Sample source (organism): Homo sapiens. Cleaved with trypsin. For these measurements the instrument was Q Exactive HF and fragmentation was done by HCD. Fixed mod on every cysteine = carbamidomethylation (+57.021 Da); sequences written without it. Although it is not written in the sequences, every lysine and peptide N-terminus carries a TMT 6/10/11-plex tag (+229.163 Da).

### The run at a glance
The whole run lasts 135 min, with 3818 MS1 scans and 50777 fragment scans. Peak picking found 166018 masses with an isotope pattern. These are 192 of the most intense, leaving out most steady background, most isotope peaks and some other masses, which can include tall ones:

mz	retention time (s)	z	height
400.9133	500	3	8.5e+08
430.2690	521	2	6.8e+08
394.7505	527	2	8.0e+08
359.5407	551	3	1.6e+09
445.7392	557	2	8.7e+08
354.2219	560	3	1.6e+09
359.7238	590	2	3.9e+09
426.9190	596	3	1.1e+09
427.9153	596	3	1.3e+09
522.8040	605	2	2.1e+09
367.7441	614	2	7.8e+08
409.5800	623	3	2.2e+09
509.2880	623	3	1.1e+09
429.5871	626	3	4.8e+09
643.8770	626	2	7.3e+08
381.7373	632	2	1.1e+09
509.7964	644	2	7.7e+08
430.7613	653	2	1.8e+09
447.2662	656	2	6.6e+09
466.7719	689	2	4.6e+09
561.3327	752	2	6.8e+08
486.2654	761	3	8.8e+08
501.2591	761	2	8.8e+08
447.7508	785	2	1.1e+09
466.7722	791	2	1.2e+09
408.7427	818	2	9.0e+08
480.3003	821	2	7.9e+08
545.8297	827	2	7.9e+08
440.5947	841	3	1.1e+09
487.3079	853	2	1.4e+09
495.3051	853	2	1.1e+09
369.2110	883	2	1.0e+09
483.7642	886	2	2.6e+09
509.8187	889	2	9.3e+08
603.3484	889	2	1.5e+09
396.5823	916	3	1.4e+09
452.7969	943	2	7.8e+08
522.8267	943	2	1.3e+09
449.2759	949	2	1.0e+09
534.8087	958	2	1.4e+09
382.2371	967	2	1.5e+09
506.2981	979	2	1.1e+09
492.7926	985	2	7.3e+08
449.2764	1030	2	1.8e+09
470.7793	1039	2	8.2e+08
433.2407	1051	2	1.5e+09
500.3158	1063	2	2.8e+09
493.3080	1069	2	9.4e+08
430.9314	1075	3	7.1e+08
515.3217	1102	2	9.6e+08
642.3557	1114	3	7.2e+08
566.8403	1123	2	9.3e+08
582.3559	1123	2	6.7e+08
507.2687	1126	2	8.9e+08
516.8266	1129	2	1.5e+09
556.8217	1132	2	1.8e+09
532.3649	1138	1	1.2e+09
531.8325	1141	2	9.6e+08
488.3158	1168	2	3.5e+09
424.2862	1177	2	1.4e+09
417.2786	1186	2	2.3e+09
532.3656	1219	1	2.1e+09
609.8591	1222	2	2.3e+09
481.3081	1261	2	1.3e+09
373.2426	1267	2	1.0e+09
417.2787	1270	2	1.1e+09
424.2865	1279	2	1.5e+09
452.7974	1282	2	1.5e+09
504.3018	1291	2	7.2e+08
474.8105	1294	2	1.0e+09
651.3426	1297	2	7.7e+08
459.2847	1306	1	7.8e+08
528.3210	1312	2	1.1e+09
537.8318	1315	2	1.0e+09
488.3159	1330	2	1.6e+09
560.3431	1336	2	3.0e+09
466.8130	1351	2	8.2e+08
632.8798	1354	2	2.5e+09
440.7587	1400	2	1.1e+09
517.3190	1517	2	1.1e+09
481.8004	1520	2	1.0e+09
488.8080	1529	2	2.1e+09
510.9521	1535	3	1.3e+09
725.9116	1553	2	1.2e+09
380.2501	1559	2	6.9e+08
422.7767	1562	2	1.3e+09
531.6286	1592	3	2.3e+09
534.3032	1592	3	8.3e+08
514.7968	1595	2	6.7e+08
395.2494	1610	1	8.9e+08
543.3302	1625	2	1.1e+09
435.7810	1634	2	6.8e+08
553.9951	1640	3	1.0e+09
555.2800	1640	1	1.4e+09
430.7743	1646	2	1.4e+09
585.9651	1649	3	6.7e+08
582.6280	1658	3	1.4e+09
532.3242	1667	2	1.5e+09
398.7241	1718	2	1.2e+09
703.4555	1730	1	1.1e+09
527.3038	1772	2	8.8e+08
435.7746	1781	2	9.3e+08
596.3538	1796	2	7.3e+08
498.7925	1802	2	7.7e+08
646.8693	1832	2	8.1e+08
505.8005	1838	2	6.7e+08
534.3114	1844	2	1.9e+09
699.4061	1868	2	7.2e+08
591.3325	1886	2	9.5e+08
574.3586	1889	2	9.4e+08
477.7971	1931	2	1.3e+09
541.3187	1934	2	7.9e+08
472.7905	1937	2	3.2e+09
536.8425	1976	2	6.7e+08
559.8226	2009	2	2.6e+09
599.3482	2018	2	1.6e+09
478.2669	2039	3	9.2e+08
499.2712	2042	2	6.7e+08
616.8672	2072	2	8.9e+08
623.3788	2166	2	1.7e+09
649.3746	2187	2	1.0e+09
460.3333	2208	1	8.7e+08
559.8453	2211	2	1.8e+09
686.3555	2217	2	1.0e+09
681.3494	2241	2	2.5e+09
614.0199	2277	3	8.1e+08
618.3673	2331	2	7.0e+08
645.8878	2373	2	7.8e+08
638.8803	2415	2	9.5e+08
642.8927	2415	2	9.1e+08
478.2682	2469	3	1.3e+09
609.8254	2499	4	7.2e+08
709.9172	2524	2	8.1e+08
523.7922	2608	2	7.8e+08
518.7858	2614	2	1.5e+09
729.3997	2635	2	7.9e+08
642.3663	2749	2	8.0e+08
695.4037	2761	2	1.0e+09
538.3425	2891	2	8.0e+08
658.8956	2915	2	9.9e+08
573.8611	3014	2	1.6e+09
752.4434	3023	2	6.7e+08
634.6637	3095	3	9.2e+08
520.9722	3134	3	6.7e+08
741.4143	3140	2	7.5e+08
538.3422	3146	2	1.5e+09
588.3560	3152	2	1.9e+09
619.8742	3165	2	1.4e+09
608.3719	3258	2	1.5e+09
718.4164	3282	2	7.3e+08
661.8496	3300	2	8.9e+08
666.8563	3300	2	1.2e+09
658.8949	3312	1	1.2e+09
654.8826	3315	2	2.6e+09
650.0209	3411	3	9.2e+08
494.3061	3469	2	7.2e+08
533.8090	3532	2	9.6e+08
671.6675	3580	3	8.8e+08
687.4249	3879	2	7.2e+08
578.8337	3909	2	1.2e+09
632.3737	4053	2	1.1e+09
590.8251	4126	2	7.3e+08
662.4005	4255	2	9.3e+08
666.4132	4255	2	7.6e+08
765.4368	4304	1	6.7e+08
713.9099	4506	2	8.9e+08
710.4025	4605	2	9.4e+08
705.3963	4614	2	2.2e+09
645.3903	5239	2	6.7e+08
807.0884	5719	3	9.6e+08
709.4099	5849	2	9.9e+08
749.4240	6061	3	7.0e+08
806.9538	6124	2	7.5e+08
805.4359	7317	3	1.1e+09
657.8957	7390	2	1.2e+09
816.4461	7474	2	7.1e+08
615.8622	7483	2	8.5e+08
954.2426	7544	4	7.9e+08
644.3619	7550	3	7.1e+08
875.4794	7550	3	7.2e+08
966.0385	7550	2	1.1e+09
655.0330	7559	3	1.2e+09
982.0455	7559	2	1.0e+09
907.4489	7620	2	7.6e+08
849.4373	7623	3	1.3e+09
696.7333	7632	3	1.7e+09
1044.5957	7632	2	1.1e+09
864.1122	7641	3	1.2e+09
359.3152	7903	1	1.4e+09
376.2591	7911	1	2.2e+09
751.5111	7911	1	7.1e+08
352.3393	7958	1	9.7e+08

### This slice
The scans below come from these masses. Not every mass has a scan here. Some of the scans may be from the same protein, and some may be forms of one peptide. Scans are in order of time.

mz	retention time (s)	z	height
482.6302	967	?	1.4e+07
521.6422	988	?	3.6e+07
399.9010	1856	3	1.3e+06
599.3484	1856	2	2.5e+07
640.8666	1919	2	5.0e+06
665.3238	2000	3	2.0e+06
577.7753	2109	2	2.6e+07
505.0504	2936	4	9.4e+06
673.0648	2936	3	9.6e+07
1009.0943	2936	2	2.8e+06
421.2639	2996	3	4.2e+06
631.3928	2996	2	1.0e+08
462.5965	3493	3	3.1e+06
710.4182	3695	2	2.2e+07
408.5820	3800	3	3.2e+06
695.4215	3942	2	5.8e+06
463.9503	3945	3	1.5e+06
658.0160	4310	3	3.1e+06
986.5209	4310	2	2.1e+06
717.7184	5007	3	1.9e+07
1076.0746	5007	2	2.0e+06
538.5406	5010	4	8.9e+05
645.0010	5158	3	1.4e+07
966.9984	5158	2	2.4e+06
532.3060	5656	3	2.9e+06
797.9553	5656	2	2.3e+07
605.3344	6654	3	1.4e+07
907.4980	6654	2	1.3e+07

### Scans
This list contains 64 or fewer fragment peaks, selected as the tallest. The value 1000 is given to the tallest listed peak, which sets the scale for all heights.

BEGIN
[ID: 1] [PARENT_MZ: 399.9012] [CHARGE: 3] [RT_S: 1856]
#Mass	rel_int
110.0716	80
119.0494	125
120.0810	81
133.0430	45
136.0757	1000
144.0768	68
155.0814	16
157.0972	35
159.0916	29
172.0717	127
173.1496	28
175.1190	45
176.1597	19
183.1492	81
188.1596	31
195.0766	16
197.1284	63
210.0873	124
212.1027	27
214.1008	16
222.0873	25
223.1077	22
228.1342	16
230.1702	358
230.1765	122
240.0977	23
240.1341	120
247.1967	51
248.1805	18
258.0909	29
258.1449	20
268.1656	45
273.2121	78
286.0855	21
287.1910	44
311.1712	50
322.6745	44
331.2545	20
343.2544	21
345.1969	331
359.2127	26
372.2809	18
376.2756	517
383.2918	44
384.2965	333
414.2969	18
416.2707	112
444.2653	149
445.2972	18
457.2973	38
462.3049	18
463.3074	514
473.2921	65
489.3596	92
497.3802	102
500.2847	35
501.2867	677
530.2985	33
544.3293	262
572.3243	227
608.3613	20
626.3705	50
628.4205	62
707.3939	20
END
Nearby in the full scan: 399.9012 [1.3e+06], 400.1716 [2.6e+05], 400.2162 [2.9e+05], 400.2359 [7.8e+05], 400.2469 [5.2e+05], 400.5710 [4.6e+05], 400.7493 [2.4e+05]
Proposed peptide: DVGAYSK (confidence 0.98)
From: Plectin (PLEC, Q15149)
Annotated peaks: 376.2756 y1 | 463.3074 y2 | 626.3705 y3 | 345.1969 b1 | 444.2653 b2 | 501.2867 b3 | 572.3243 b4 | 445.2972 y2-H2O | 608.3613 y3-H2O | 416.2707 a2 | 473.2921 a3 | 544.3293 a4 | 157.0972 int(VG) | 228.1342 int(VGA) | 136.0757 Imm-Y | 230.1702 intact tag

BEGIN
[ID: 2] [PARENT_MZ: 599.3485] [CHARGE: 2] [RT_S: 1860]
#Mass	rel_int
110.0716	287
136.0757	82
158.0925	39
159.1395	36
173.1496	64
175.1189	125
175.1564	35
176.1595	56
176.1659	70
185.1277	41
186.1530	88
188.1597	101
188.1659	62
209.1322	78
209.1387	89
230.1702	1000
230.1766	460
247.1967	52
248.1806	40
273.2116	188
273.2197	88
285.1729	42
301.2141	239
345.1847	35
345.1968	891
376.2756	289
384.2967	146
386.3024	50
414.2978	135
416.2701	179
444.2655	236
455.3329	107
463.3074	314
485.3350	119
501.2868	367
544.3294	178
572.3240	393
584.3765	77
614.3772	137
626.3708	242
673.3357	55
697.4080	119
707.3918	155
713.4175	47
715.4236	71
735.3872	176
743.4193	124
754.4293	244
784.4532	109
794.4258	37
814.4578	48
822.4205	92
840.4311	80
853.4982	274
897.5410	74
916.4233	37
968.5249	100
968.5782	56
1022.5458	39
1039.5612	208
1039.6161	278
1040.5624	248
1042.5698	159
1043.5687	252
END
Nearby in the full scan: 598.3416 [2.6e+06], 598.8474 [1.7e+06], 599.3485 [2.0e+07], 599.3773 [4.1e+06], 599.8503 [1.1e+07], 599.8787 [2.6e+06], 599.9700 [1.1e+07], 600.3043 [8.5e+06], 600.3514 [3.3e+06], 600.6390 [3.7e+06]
The same neutral mass as scan 1, at another charge and at about the same time. The peaks in common include scan 1's b1, b2, b3, b4, y1, y2 and y3.
Proposed peptide: DVGAYSK (confidence 0.99)
From: Plectin (PLEC, Q15149)
Annotated peaks: 376.2756 y1 | 463.3074 y2 | 626.3708 y3 | 697.4080 y4 | 754.4293 y5 | 853.4982 y6 | 345.1968 b1 | 444.2655 b2 | 501.2868 b3 | 572.3240 b4 | 735.3872 b5 | 822.4205 b6 | 416.2701 a2 | 544.3294 a4 | 707.3918 a5 | 794.4258 a6 | 136.0757 Imm-Y | 230.1702 intact tag

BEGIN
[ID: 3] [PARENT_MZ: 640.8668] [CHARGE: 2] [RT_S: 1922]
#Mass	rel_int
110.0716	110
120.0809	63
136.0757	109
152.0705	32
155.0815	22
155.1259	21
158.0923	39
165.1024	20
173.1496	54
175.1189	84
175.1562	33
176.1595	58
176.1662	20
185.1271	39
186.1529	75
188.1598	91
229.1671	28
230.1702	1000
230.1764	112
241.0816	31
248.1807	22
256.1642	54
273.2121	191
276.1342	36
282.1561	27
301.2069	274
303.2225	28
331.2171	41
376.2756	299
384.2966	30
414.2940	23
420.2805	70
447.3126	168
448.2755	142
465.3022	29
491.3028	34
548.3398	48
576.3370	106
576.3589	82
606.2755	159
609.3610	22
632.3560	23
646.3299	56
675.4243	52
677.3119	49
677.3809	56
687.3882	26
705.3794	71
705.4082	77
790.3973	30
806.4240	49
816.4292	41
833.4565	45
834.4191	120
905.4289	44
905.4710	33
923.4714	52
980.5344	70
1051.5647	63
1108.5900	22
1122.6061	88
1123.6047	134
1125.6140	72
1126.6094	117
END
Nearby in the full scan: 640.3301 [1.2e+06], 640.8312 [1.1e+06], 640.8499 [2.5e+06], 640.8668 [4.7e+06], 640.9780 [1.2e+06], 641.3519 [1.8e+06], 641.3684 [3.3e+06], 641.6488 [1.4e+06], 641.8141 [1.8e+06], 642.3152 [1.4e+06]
Proposed peptide: AFQEEAK (confidence 0.99)
From: Cytospin-A (SPECC1L, Q69YQ0)
Annotated peaks: 376.2756 y1 | 447.3126 y2 | 576.3589 y3 | 705.4082 y4 | 833.4565 y5 | 980.5344 y6 | 301.2069 b1 | 448.2755 b2 | 576.3370 b3 | 705.3794 b4 | 834.4191 b5 | 905.4710 b6 | 687.3882 y4-H2O | 816.4292 y5-NH3 | 273.2121 a1 | 420.2805 a2 | 548.3398 a3 | 677.3809 a4 | 806.4240 a5 | 632.3560 parent-NH3^2+ | 120.0809 Imm-F | 230.1702 intact tag

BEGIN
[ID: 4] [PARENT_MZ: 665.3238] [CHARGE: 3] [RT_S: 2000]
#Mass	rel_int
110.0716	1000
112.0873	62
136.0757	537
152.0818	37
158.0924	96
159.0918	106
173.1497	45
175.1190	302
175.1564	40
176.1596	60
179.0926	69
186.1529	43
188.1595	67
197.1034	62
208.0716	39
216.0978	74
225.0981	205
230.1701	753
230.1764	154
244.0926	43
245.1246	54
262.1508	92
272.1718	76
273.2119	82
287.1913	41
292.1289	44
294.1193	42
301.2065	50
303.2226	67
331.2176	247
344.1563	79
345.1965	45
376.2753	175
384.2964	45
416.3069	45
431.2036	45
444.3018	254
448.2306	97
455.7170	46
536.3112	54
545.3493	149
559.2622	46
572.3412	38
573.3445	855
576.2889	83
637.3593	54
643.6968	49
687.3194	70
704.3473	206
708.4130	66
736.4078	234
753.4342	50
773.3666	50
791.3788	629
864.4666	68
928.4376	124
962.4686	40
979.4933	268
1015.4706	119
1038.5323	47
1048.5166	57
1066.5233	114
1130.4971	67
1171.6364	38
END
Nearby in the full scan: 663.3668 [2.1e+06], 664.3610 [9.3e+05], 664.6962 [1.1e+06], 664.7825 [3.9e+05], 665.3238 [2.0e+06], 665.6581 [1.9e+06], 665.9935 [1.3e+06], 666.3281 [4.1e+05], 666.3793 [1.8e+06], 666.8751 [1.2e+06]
Proposed peptide: TLEYQDSHSQQWSR (confidence 0.99)
From: Apoptosis facilitator Bcl-2-like protein 14 (BCL2L14, Q9BZR8)
Annotated peaks: 175.1190 y1 | 262.1508 y2 | 448.2306 y3 | 576.2889 y4 | 704.3473 y5 | 791.3788 y6 | 928.4376 y7 | 1015.4706 y8 | 1130.4971 y9 | 331.2176 b1 | 444.3018 b2 | 573.3445 b3 | 736.4078 b4 | 864.4666 b5 | 979.4933 b6 | 1066.5233 b7 | 158.0924 y1-NH3 | 245.1246 y2-NH3 | 431.2036 y3-NH3 | 559.2622 y4-NH3 | 687.3194 y5-NH3 | 773.3666 y6-H2O | 455.7170 y7-H2O^2+ | 962.4686 b6-NH3 | 1048.5166 b7-H2O | 303.2226 a1 | 416.3069 a2 | 545.3493 a3 | 708.4130 a4 | 1038.5323 a7 | 197.1034 int(SH-CO) | 216.0978 int(SQ) | 225.0981 int(SH) | 244.0926 int(QD) | 292.1289 int(YQ) | 344.1563 int(SQQ) | 110.0716 Imm-H | 112.0873 Imm-R-NH3 | 136.0757 Imm-Y | 159.0918 Imm-W | 230.1701 intact tag

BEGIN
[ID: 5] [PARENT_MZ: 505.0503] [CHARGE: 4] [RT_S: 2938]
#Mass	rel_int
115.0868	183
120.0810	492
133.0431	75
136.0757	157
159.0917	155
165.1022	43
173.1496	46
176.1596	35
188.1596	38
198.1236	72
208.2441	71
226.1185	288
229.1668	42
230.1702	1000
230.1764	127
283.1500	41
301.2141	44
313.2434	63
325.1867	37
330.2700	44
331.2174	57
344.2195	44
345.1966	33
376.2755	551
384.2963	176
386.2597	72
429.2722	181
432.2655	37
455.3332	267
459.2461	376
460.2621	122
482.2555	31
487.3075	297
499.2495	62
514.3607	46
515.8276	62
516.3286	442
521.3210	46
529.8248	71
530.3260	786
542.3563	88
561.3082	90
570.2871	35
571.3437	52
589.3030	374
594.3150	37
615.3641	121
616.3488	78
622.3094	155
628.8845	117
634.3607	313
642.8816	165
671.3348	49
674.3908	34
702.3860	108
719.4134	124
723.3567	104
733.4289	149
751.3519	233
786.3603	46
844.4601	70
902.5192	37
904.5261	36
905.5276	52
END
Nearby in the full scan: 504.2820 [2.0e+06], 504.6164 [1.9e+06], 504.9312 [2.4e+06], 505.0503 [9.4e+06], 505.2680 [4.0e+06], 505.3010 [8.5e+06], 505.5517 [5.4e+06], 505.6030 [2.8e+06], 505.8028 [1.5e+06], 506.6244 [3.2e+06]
Proposed peptide: TEELKPQVEEK (confidence 0.99)
From: Ras GTPase-activating protein-binding protein 2 (G3BP2, Q9UN86)
Annotated peaks: 376.2755 y1 | 634.3607 y3 | 733.4289 y4 | 331.2174 b1 | 460.2621 b2 | 589.3030 b3 | 702.3860 b4 | 530.3260 b5^2+ | 642.8816 b7^2+ | 487.3075 y2-H2O | 616.3488 y3-H2O | 844.4601 y5-NH3 | 521.3210 b5-H2O^2+ | 432.2655 a2 | 561.3082 a3 | 674.3908 a4 | 325.1867 int(PQV) | 230.1702 intact tag

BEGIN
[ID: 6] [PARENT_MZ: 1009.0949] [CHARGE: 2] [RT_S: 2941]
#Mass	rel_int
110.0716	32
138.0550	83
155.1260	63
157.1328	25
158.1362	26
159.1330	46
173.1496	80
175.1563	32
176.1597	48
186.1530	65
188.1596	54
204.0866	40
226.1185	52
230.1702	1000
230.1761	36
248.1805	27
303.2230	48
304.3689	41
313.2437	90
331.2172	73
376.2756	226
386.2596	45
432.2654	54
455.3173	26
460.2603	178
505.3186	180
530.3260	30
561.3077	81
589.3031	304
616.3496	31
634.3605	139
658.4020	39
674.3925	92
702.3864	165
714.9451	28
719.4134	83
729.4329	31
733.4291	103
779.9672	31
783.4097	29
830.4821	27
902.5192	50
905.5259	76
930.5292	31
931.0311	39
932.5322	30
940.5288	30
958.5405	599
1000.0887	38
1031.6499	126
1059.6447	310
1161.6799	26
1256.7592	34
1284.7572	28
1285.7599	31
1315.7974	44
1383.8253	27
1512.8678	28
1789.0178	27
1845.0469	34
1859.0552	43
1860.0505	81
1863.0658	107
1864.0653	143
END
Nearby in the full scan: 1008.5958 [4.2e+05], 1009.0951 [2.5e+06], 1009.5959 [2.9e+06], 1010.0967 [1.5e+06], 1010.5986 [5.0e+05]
The same neutral mass as scan 5, at another charge and at about the same time. The peaks in common include that scan's b1, b2, b3, b4, b5^2+, y1, y3 and y4.
Proposed peptide: TEELKPQVEEK (confidence 0.99)
From: Ras GTPase-activating protein-binding protein 2 (G3BP2, Q9UN86)
Annotated peaks: 376.2756 y1 | 505.3186 y2 | 634.3605 y3 | 733.4291 y4 | 958.5405 y6 | 1315.7974 y7 | 658.4020 y7^2+ | 714.9451 y8^2+ | 331.2172 b1 | 460.2603 b2 | 589.3031 b3 | 702.3864 b4 | 1059.6447 b5 | 530.3260 b5^2+ | 1284.7572 b7 | 1383.8253 b8 | 1512.8678 b9 | 616.3496 y3-H2O | 940.5288 y6-H2O | 303.2230 a1 | 432.2654 a2 | 561.3077 a3 | 674.3925 a4 | 1031.6499 a5 | 1256.7592 a7 | 1000.0887 parent-H2O^2+ | 226.1185 int(PQ) | 455.3173 int(KP) | 729.4329 int(EELK) | 230.1702 intact tag | 1285.7599 b7 13C

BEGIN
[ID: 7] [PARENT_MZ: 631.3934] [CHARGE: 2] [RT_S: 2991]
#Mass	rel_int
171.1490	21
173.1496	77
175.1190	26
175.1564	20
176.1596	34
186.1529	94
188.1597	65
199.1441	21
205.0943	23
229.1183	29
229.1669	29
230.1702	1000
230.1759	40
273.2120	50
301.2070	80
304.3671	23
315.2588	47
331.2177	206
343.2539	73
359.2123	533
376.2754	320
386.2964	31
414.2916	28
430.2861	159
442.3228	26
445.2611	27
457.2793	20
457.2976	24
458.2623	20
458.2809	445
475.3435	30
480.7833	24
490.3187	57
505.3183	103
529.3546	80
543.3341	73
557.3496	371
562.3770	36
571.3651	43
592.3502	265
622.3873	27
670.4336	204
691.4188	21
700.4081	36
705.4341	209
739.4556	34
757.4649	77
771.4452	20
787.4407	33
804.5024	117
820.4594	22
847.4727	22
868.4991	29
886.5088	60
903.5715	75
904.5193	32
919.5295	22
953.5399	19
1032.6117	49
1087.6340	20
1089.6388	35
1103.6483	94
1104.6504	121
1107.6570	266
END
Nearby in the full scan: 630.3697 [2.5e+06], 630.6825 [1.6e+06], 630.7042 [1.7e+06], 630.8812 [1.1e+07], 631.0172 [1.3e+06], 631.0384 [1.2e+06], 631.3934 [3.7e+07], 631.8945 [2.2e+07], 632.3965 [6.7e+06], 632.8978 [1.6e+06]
Proposed peptide: LVEESVK (confidence 0.90)
From: Kinesin-like protein KIF11 (KIF11, P52732)
Annotated peaks: 376.2754 y1 | 475.3435 y2 | 562.3770 y3 | 691.4188 y4 | 820.4594 y5 | 919.5295 y6 | 343.2539 b1 | 442.3228 b2 | 571.3651 b3 | 700.4081 b4 | 787.4407 b5 | 886.5088 b6 | 868.4991 b6-H2O | 315.2588 a1 | 622.3873 parent-H2O^2+ | 230.1702 intact tag
Probable co-eluting peptide: EVVLSEK, 2+, precursor 631.39. Ions: 458.2809 b2 | 505.3183 y2 | 557.3496 b3 | 592.3502 y3 | 670.4336 b4 | 705.4341 y4 | 757.4649 b5 | 804.5024 y5 | 903.5715 y6

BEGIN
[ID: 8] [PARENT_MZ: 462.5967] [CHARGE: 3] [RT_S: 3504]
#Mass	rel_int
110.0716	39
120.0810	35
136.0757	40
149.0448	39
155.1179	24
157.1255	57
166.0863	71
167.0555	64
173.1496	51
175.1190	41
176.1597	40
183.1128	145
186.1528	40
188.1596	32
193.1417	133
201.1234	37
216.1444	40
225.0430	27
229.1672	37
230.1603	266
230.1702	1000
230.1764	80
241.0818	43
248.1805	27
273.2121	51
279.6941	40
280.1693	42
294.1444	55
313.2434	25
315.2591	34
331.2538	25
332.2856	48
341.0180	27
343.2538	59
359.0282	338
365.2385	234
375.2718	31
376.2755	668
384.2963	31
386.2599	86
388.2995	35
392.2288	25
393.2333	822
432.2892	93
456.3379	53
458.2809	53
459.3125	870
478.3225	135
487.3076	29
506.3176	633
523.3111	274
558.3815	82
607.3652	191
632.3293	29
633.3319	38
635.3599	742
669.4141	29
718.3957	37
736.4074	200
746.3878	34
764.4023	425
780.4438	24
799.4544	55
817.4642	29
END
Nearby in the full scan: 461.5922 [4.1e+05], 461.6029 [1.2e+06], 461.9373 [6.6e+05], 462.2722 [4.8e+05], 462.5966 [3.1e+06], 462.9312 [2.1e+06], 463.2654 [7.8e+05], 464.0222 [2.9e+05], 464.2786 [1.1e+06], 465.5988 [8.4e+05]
Proposed peptide: YLEEVM[+15.9949]K (confidence 0.99)
From: Phosphoacetylglucosamine mutase (PGM3, O95394)
Annotated peaks: 376.2755 y1 | 523.3111 y2 | 393.2333 b1 | 506.3176 b2 | 635.3599 b3 | 764.4023 b4 | 459.3125 y2-CH4SO | 558.3815 y3-CH4SO | 746.3878 b4-H2O | 365.2385 a1 | 478.3225 a2 | 607.3652 a3 | 736.4074 a4 | 136.0757 Imm-Y | 230.1702 intact tag

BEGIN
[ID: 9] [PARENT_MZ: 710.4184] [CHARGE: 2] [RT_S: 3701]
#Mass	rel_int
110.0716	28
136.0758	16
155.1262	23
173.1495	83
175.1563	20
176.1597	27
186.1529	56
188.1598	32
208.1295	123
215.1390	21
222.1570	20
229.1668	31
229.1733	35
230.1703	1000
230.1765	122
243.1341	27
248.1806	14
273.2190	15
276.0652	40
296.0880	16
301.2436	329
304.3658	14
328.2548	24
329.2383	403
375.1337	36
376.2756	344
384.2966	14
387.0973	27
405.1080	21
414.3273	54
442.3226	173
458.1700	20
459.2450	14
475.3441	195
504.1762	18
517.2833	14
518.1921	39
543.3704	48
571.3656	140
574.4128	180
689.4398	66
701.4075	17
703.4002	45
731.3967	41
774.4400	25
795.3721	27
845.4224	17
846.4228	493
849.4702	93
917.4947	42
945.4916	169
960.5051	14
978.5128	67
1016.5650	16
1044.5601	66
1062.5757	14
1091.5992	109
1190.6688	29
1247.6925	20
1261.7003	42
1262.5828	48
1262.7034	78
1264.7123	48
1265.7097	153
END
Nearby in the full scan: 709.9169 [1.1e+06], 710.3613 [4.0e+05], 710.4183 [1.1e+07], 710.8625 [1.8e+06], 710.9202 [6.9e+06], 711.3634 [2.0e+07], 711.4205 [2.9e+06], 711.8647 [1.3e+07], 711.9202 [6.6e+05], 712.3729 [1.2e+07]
Proposed peptide: VIECDVVK (confidence 0.99)
From: RNA-binding protein 14 (RBM14, Q96PK6)
Annotated peaks: 376.2756 y1 | 475.3441 y2 | 574.4128 y3 | 689.4398 y4 | 849.4702 y5 | 978.5128 y6 | 1091.5992 y7 | 329.2383 b1 | 442.3226 b2 | 571.3656 b3 | 731.3967 b4 | 846.4228 b5 | 945.4916 b6 | 1044.5601 b7 | 960.5051 y6-H2O | 301.2436 a1 | 414.3273 a2 | 543.3704 a3 | 703.4002 a4 | 917.4947 a6 | 1016.5650 a7 | 701.4075 parent-H2O^2+ | 215.1390 int(IE-CO) | 243.1341 int(IE) | 276.0652 int(CD) | 375.1337 int(CDV) | 387.0973 int(ECD-H2O) | 405.1080 int(ECD) | 504.1762 int(ECDV) | 518.1921 int(IECD) | 230.1703 intact tag

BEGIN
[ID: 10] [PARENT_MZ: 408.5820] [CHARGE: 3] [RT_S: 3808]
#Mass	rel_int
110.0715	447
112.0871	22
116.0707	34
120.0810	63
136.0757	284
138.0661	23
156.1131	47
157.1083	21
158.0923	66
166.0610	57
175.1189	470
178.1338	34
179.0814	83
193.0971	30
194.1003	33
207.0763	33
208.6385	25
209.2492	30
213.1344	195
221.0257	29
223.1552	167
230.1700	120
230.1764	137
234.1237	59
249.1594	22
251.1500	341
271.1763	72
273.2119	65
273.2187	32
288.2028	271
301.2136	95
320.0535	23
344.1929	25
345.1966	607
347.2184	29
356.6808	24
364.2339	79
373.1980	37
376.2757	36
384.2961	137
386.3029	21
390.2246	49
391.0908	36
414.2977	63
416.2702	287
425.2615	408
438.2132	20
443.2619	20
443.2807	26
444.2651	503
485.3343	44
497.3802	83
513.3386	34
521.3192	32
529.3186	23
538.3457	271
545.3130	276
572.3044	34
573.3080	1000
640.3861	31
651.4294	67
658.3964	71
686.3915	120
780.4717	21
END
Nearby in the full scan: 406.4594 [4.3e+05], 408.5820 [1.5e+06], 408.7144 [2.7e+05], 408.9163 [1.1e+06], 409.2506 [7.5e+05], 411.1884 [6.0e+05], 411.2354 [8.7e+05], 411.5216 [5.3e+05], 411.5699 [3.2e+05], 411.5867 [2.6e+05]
Proposed peptide: DVEILHLR (confidence 0.99)
From: Cytospin-A (SPECC1L, Q69YQ0)
Annotated peaks: 175.1189 y1 | 288.2028 y2 | 425.2615 y3 | 213.1344 y3^2+ | 538.3457 y4 | 651.4294 y5 | 780.4717 y6 | 345.1966 b1 | 444.2651 b2 | 573.3080 b3 | 686.3915 b4 | 157.1083 y1-H2O | 158.0923 y1-NH3 | 271.1763 y2-NH3 | 521.3192 y4-NH3 | 416.2702 a2 | 545.3130 a3 | 658.3964 a4 | 223.1552 int(LH-CO) | 251.1500 int(LH) | 364.2339 int(ILH) | 110.0715 Imm-H | 112.0871 Imm-R-NH3 | 230.1700 intact tag

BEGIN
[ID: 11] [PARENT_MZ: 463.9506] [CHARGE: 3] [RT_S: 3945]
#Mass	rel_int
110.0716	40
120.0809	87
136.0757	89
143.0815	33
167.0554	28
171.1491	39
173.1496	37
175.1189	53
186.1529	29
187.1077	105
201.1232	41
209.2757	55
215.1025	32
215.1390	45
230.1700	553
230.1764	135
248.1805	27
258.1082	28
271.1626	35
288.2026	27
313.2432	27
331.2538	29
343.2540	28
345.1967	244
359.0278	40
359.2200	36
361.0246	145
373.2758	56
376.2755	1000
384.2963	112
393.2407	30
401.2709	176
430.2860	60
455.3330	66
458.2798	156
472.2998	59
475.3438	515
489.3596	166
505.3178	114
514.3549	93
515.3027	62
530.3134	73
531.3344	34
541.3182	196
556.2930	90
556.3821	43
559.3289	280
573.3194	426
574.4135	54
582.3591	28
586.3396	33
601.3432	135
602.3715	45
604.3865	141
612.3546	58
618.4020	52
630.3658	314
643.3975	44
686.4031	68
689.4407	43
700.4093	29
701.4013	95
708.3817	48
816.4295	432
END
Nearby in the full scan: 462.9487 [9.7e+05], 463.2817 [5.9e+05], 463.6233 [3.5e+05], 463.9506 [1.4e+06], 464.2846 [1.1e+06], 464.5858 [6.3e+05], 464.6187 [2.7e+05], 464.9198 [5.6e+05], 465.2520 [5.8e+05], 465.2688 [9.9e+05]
Proposed peptide: DLTAADVVK (confidence 0.99)
From: RalA-binding protein 1 (RALBP1, Q15311)
Annotated peaks: 376.2755 y1 | 475.3438 y2 | 574.4135 y3 | 689.4407 y4 | 345.1967 b1 | 458.2798 b2 | 559.3289 b3 | 630.3658 b4 | 701.4013 b5 | 816.4295 b6 | 541.3182 b3-H2O | 612.3546 b4-H2O | 430.2860 a2 | 531.3344 a3 | 602.3715 a4 | 143.0815 int(AA) | 187.1077 int(DV-CO) | 215.1025 int(DV) | 215.1390 int(LT) | 258.1082 int(AAD) | 230.1700 intact tag

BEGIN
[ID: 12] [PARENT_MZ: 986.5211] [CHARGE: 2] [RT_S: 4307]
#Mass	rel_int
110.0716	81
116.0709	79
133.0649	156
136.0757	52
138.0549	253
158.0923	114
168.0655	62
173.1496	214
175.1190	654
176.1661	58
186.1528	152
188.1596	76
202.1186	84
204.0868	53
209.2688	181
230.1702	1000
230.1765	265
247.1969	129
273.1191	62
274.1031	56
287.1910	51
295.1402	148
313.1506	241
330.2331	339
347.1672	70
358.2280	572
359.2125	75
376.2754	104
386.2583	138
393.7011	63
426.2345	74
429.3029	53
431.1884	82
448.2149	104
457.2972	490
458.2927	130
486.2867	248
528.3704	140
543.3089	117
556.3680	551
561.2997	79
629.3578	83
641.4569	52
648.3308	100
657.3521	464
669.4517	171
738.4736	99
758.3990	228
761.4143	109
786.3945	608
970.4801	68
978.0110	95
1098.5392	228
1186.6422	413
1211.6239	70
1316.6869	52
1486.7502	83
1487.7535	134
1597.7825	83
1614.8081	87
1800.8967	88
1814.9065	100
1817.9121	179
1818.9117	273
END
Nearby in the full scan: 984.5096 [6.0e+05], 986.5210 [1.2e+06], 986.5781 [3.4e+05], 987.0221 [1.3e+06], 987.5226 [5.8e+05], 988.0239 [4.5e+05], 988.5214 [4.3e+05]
Proposed peptide: QQGNEPSQILSLTGDR (confidence 0.99)
From: Nucleoporin Nup43 (NUP43, Q8NFH3)
Annotated peaks: 175.1190 y1 | 347.1672 y3 | 448.2149 y4 | 561.2997 y5 | 648.3308 y6 | 761.4143 y7 | 1186.6422 y11 | 1486.7502 y14 | 1614.8081 y15 | 358.2280 b1 | 486.2867 b2 | 543.3089 b3 | 657.3521 b4 | 786.3945 b5 | 970.4801 b7 | 1098.5392 b8 | 1211.6239 b9 | 158.0923 y1-NH3 | 273.1191 y2-NH3 | 431.1884 y4-NH3 | 1597.7825 y15-NH3 | 330.2331 a1 | 458.2927 a2 | 629.3578 a4 | 758.3990 a5 | 978.0110 parent-NH3^2+ | 274.1031 int(TGD) | 295.1402 int(PSQ-H2O) | 313.1506 int(PSQ) | 426.2345 int(PSQI) | 230.1702 intact tag | 1487.7535 y14 13C

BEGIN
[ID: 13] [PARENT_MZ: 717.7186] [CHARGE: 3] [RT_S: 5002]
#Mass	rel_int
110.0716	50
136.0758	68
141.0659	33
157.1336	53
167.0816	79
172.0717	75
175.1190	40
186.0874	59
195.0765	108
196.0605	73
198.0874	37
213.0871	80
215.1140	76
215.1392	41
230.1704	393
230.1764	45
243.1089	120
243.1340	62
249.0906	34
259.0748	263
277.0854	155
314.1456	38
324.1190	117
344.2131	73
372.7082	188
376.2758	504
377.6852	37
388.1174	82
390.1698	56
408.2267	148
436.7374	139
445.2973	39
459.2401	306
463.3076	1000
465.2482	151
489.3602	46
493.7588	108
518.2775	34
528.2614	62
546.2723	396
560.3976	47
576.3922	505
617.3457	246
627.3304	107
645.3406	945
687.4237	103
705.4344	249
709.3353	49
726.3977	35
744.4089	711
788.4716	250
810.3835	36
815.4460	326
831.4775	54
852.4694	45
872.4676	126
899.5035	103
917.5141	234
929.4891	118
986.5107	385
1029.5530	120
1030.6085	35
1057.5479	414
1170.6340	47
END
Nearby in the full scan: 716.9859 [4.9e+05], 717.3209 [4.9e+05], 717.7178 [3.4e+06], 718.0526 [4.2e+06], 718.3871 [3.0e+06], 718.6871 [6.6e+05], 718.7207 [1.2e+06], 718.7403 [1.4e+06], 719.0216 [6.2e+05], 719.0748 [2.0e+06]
Proposed peptide: NDSVVAGGGAIEM[+15.9949]ELSK (confidence 0.99)
From: T-complex protein 1 subunit eta (CCT7, Q99832)
Annotated peaks: 376.2758 y1 | 463.3076 y2 | 576.3922 y3 | 705.4344 y4 | 852.4694 y5 | 344.2131 b1 | 459.2401 b2 | 546.2723 b3 | 645.3406 b4 | 744.4089 b5 | 815.4460 b6 | 872.4676 b7 | 929.4891 b8 | 986.5107 b9 | 1057.5479 b10 | 1170.6340 b11 | 445.2973 y2-H2O | 687.4237 y4-H2O | 788.4716 y5-CH4SO | 917.5141 y6-CH4SO | 528.2614 b3-H2O | 627.3304 b4-H2O | 726.3977 b5-H2O | 518.2775 a3 | 617.3457 a4 | 1029.5530 a10 | 172.0717 int(GGG) | 186.0874 int(AGG) | 215.1392 int(IE-CO) | 243.1089 int(AGGG) | 243.1340 int(IE) | 249.0906 int(EM[+15.9949]-CO) | 259.0748 int(EM[+15.9949]-H2O) | 277.0854 int(EM[+15.9949]) | 390.1698 int(IEM[+15.9949]) | 230.1704 intact tag

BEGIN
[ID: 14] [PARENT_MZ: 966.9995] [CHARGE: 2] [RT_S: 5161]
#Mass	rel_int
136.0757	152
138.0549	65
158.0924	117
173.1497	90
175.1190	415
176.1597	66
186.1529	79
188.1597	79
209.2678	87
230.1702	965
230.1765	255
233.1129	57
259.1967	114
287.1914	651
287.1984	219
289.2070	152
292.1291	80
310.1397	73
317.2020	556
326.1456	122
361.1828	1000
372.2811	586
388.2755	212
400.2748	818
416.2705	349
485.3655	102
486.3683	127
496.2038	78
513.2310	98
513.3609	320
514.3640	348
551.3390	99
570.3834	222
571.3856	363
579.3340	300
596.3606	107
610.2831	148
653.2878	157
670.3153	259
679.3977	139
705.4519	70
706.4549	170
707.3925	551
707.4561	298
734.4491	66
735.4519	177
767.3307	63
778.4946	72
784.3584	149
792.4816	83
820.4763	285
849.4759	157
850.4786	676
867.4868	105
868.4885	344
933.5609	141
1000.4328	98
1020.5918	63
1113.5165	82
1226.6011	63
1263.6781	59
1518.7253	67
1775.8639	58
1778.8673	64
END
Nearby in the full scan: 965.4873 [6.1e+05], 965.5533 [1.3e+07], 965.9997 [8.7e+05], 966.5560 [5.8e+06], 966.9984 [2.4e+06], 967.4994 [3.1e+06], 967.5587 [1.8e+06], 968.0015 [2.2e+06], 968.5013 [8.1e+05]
Proposed peptide: SVYQLLSENPPDGER (confidence 0.99)
From: THO complex subunit 1 (THOC1, Q96FV9)
Annotated peaks: 175.1190 y1 | 361.1828 y3 | 670.3153 y6 | 784.3584 y7 | 1000.4328 y9 | 1113.5165 y10 | 1226.6011 y11 | 317.2020 b1 | 416.2705 b2 | 579.3340 b3 | 707.3925 b4 | 820.4763 b5 | 933.5609 b6 | 1020.5918 b7 | 1263.6781 b9 | 158.0924 y1-NH3 | 653.2878 y6-NH3 | 767.3307 y7-NH3 | 289.2070 a1 | 388.2755 a2 | 551.3390 a3 | 679.3977 a4 | 792.4816 a5 | 310.1397 int(PPD) | 496.2038 int(PPDGE) | 136.0757 Imm-Y | 230.1702 intact tag

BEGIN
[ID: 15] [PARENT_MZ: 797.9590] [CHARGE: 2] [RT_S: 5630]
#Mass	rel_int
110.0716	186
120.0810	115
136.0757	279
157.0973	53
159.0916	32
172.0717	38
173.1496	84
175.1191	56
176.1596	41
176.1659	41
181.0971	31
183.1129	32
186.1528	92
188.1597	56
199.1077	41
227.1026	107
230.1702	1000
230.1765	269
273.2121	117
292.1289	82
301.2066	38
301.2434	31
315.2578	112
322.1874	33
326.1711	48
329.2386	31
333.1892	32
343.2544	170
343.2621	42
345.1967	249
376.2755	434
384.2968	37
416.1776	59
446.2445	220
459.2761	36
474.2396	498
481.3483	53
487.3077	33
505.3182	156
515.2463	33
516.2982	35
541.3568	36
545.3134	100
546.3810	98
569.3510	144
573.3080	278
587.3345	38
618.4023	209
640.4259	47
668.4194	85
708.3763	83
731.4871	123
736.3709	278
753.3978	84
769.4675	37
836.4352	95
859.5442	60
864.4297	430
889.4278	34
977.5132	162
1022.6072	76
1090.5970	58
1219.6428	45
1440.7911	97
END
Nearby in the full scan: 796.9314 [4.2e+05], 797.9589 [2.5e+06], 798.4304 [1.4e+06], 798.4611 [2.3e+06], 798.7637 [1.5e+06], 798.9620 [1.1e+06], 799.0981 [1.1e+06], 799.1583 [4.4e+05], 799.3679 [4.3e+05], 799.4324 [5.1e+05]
Proposed peptide: DEVYQILEK (confidence 0.99)
From: Kinesin-like protein KIF11 (KIF11, P52732)
Annotated peaks: 376.2755 y1 | 505.3182 y2 | 618.4023 y3 | 731.4871 y4 | 859.5442 y5 | 1022.6072 y6 | 345.1967 b1 | 474.2396 b2 | 573.3080 b3 | 736.3709 b4 | 864.4297 b5 | 977.5132 b6 | 1090.5970 b7 | 1219.6428 b8 | 487.3077 y2-H2O | 446.2445 a2 | 545.3134 a3 | 708.3763 a4 | 836.4352 a5 | 292.1289 int(YQ) | 136.0757 Imm-Y | 230.1702 intact tag

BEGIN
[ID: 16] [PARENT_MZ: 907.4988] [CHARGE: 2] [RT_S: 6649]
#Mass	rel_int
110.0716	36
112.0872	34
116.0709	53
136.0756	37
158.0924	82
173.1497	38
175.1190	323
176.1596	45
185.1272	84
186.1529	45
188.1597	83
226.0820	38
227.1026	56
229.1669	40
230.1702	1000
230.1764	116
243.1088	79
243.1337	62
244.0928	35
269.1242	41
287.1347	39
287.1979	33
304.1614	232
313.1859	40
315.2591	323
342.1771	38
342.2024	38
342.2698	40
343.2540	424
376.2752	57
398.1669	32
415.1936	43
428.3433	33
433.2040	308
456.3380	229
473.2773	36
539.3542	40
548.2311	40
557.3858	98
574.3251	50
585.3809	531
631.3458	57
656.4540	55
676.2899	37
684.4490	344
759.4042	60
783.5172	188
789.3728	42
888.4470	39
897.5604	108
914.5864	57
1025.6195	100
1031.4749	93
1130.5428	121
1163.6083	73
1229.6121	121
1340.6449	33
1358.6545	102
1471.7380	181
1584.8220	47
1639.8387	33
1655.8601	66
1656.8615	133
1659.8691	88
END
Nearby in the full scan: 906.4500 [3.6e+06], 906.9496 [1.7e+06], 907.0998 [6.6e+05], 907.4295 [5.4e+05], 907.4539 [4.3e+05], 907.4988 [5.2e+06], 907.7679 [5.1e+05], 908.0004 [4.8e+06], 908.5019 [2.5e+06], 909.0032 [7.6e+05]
Proposed peptide: ILEVVNQIQDEER (confidence 0.99)
From: Endonuclease domain-containing 1 protein (ENDOD1, O94919)
Annotated peaks: 175.1190 y1 | 304.1614 y2 | 433.2040 y3 | 548.2311 y4 | 676.2899 y5 | 789.3728 y6 | 1031.4749 y8 | 1130.5428 y9 | 1229.6121 y10 | 1358.6545 y11 | 1471.7380 y12 | 343.2540 b1 | 456.3380 b2 | 585.3809 b3 | 684.4490 b4 | 783.5172 b5 | 897.5604 b6 | 1025.6195 b7 | 158.0924 y1-NH3 | 287.1347 y2-NH3 | 415.1936 y3-H2O | 1340.6449 y11-H2O | 315.2591 a1 | 428.3433 a2 | 557.3858 a3 | 656.4540 a4 | 243.1088 int(NQ) | 243.1337 int(LE) | 244.0928 int(QD) | 313.1859 int(VVN) | 342.1771 int(VNQ) | 342.2024 int(LEV) | 112.0872 Imm-R-NH3 | 230.1702 intact tag

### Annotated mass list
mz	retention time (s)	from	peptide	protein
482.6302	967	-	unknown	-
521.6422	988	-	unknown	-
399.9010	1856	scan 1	DVGAYSK	PLEC
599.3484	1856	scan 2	DVGAYSK	PLEC
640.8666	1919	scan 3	AFQEEAK	SPECC1L
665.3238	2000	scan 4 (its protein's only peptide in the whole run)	TLEYQDSHSQQWSR	BCL2L14 (rests on one peptide)
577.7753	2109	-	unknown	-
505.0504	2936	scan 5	TEELKPQVEEK	G3BP2
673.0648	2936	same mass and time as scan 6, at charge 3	TEELKPQVEEK	G3BP2
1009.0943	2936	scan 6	TEELKPQVEEK	G3BP2
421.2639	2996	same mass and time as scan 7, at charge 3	LVEESVK	KIF11
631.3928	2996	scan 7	LVEESVK	KIF11
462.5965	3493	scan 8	YLEEVM[+15.9949]K	PGM3
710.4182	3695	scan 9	VIECDVVK	RBM14
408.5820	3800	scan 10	DVEILHLR	SPECC1L
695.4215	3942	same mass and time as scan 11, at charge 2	DLTAADVVK	RALBP1
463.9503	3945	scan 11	DLTAADVVK	RALBP1
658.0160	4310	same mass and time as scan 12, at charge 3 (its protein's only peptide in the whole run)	QQGNEPSQILSLTGDR	NUP43 (rests on one peptide)
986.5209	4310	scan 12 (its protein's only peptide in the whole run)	QQGNEPSQILSLTGDR	NUP43 (rests on one peptide)
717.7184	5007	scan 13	NDSVVAGGGAIEM[+15.9949]ELSK	CCT7
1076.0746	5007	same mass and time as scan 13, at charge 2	NDSVVAGGGAIEM[+15.9949]ELSK	CCT7
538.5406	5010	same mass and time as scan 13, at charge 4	NDSVVAGGGAIEM[+15.9949]ELSK	CCT7
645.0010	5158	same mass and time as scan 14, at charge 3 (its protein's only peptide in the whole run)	SVYQLLSENPPDGER	THOC1 (rests on one peptide)
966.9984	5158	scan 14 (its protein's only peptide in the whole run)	SVYQLLSENPPDGER	THOC1 (rests on one peptide)
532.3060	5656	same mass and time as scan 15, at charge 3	DEVYQILEK	KIF11
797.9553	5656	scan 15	DEVYQILEK	KIF11
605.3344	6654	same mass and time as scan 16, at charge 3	ILEVVNQIQDEER	ENDOD1
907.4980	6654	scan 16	ILEVVNQIQDEER	ENDOD1

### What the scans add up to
- Scans 3 and 10: 2 peptides of Cytospin-A (SPECC1L, Q69YQ0). These scans cover residues 196-203 and 653-659 of its 1117 residues.
- Scans 7 and 15: 2 peptides of Kinesin-like protein KIF11 (KIF11, P52732). These scans cover residues 208-216 and 793-799 of its 1056 residues.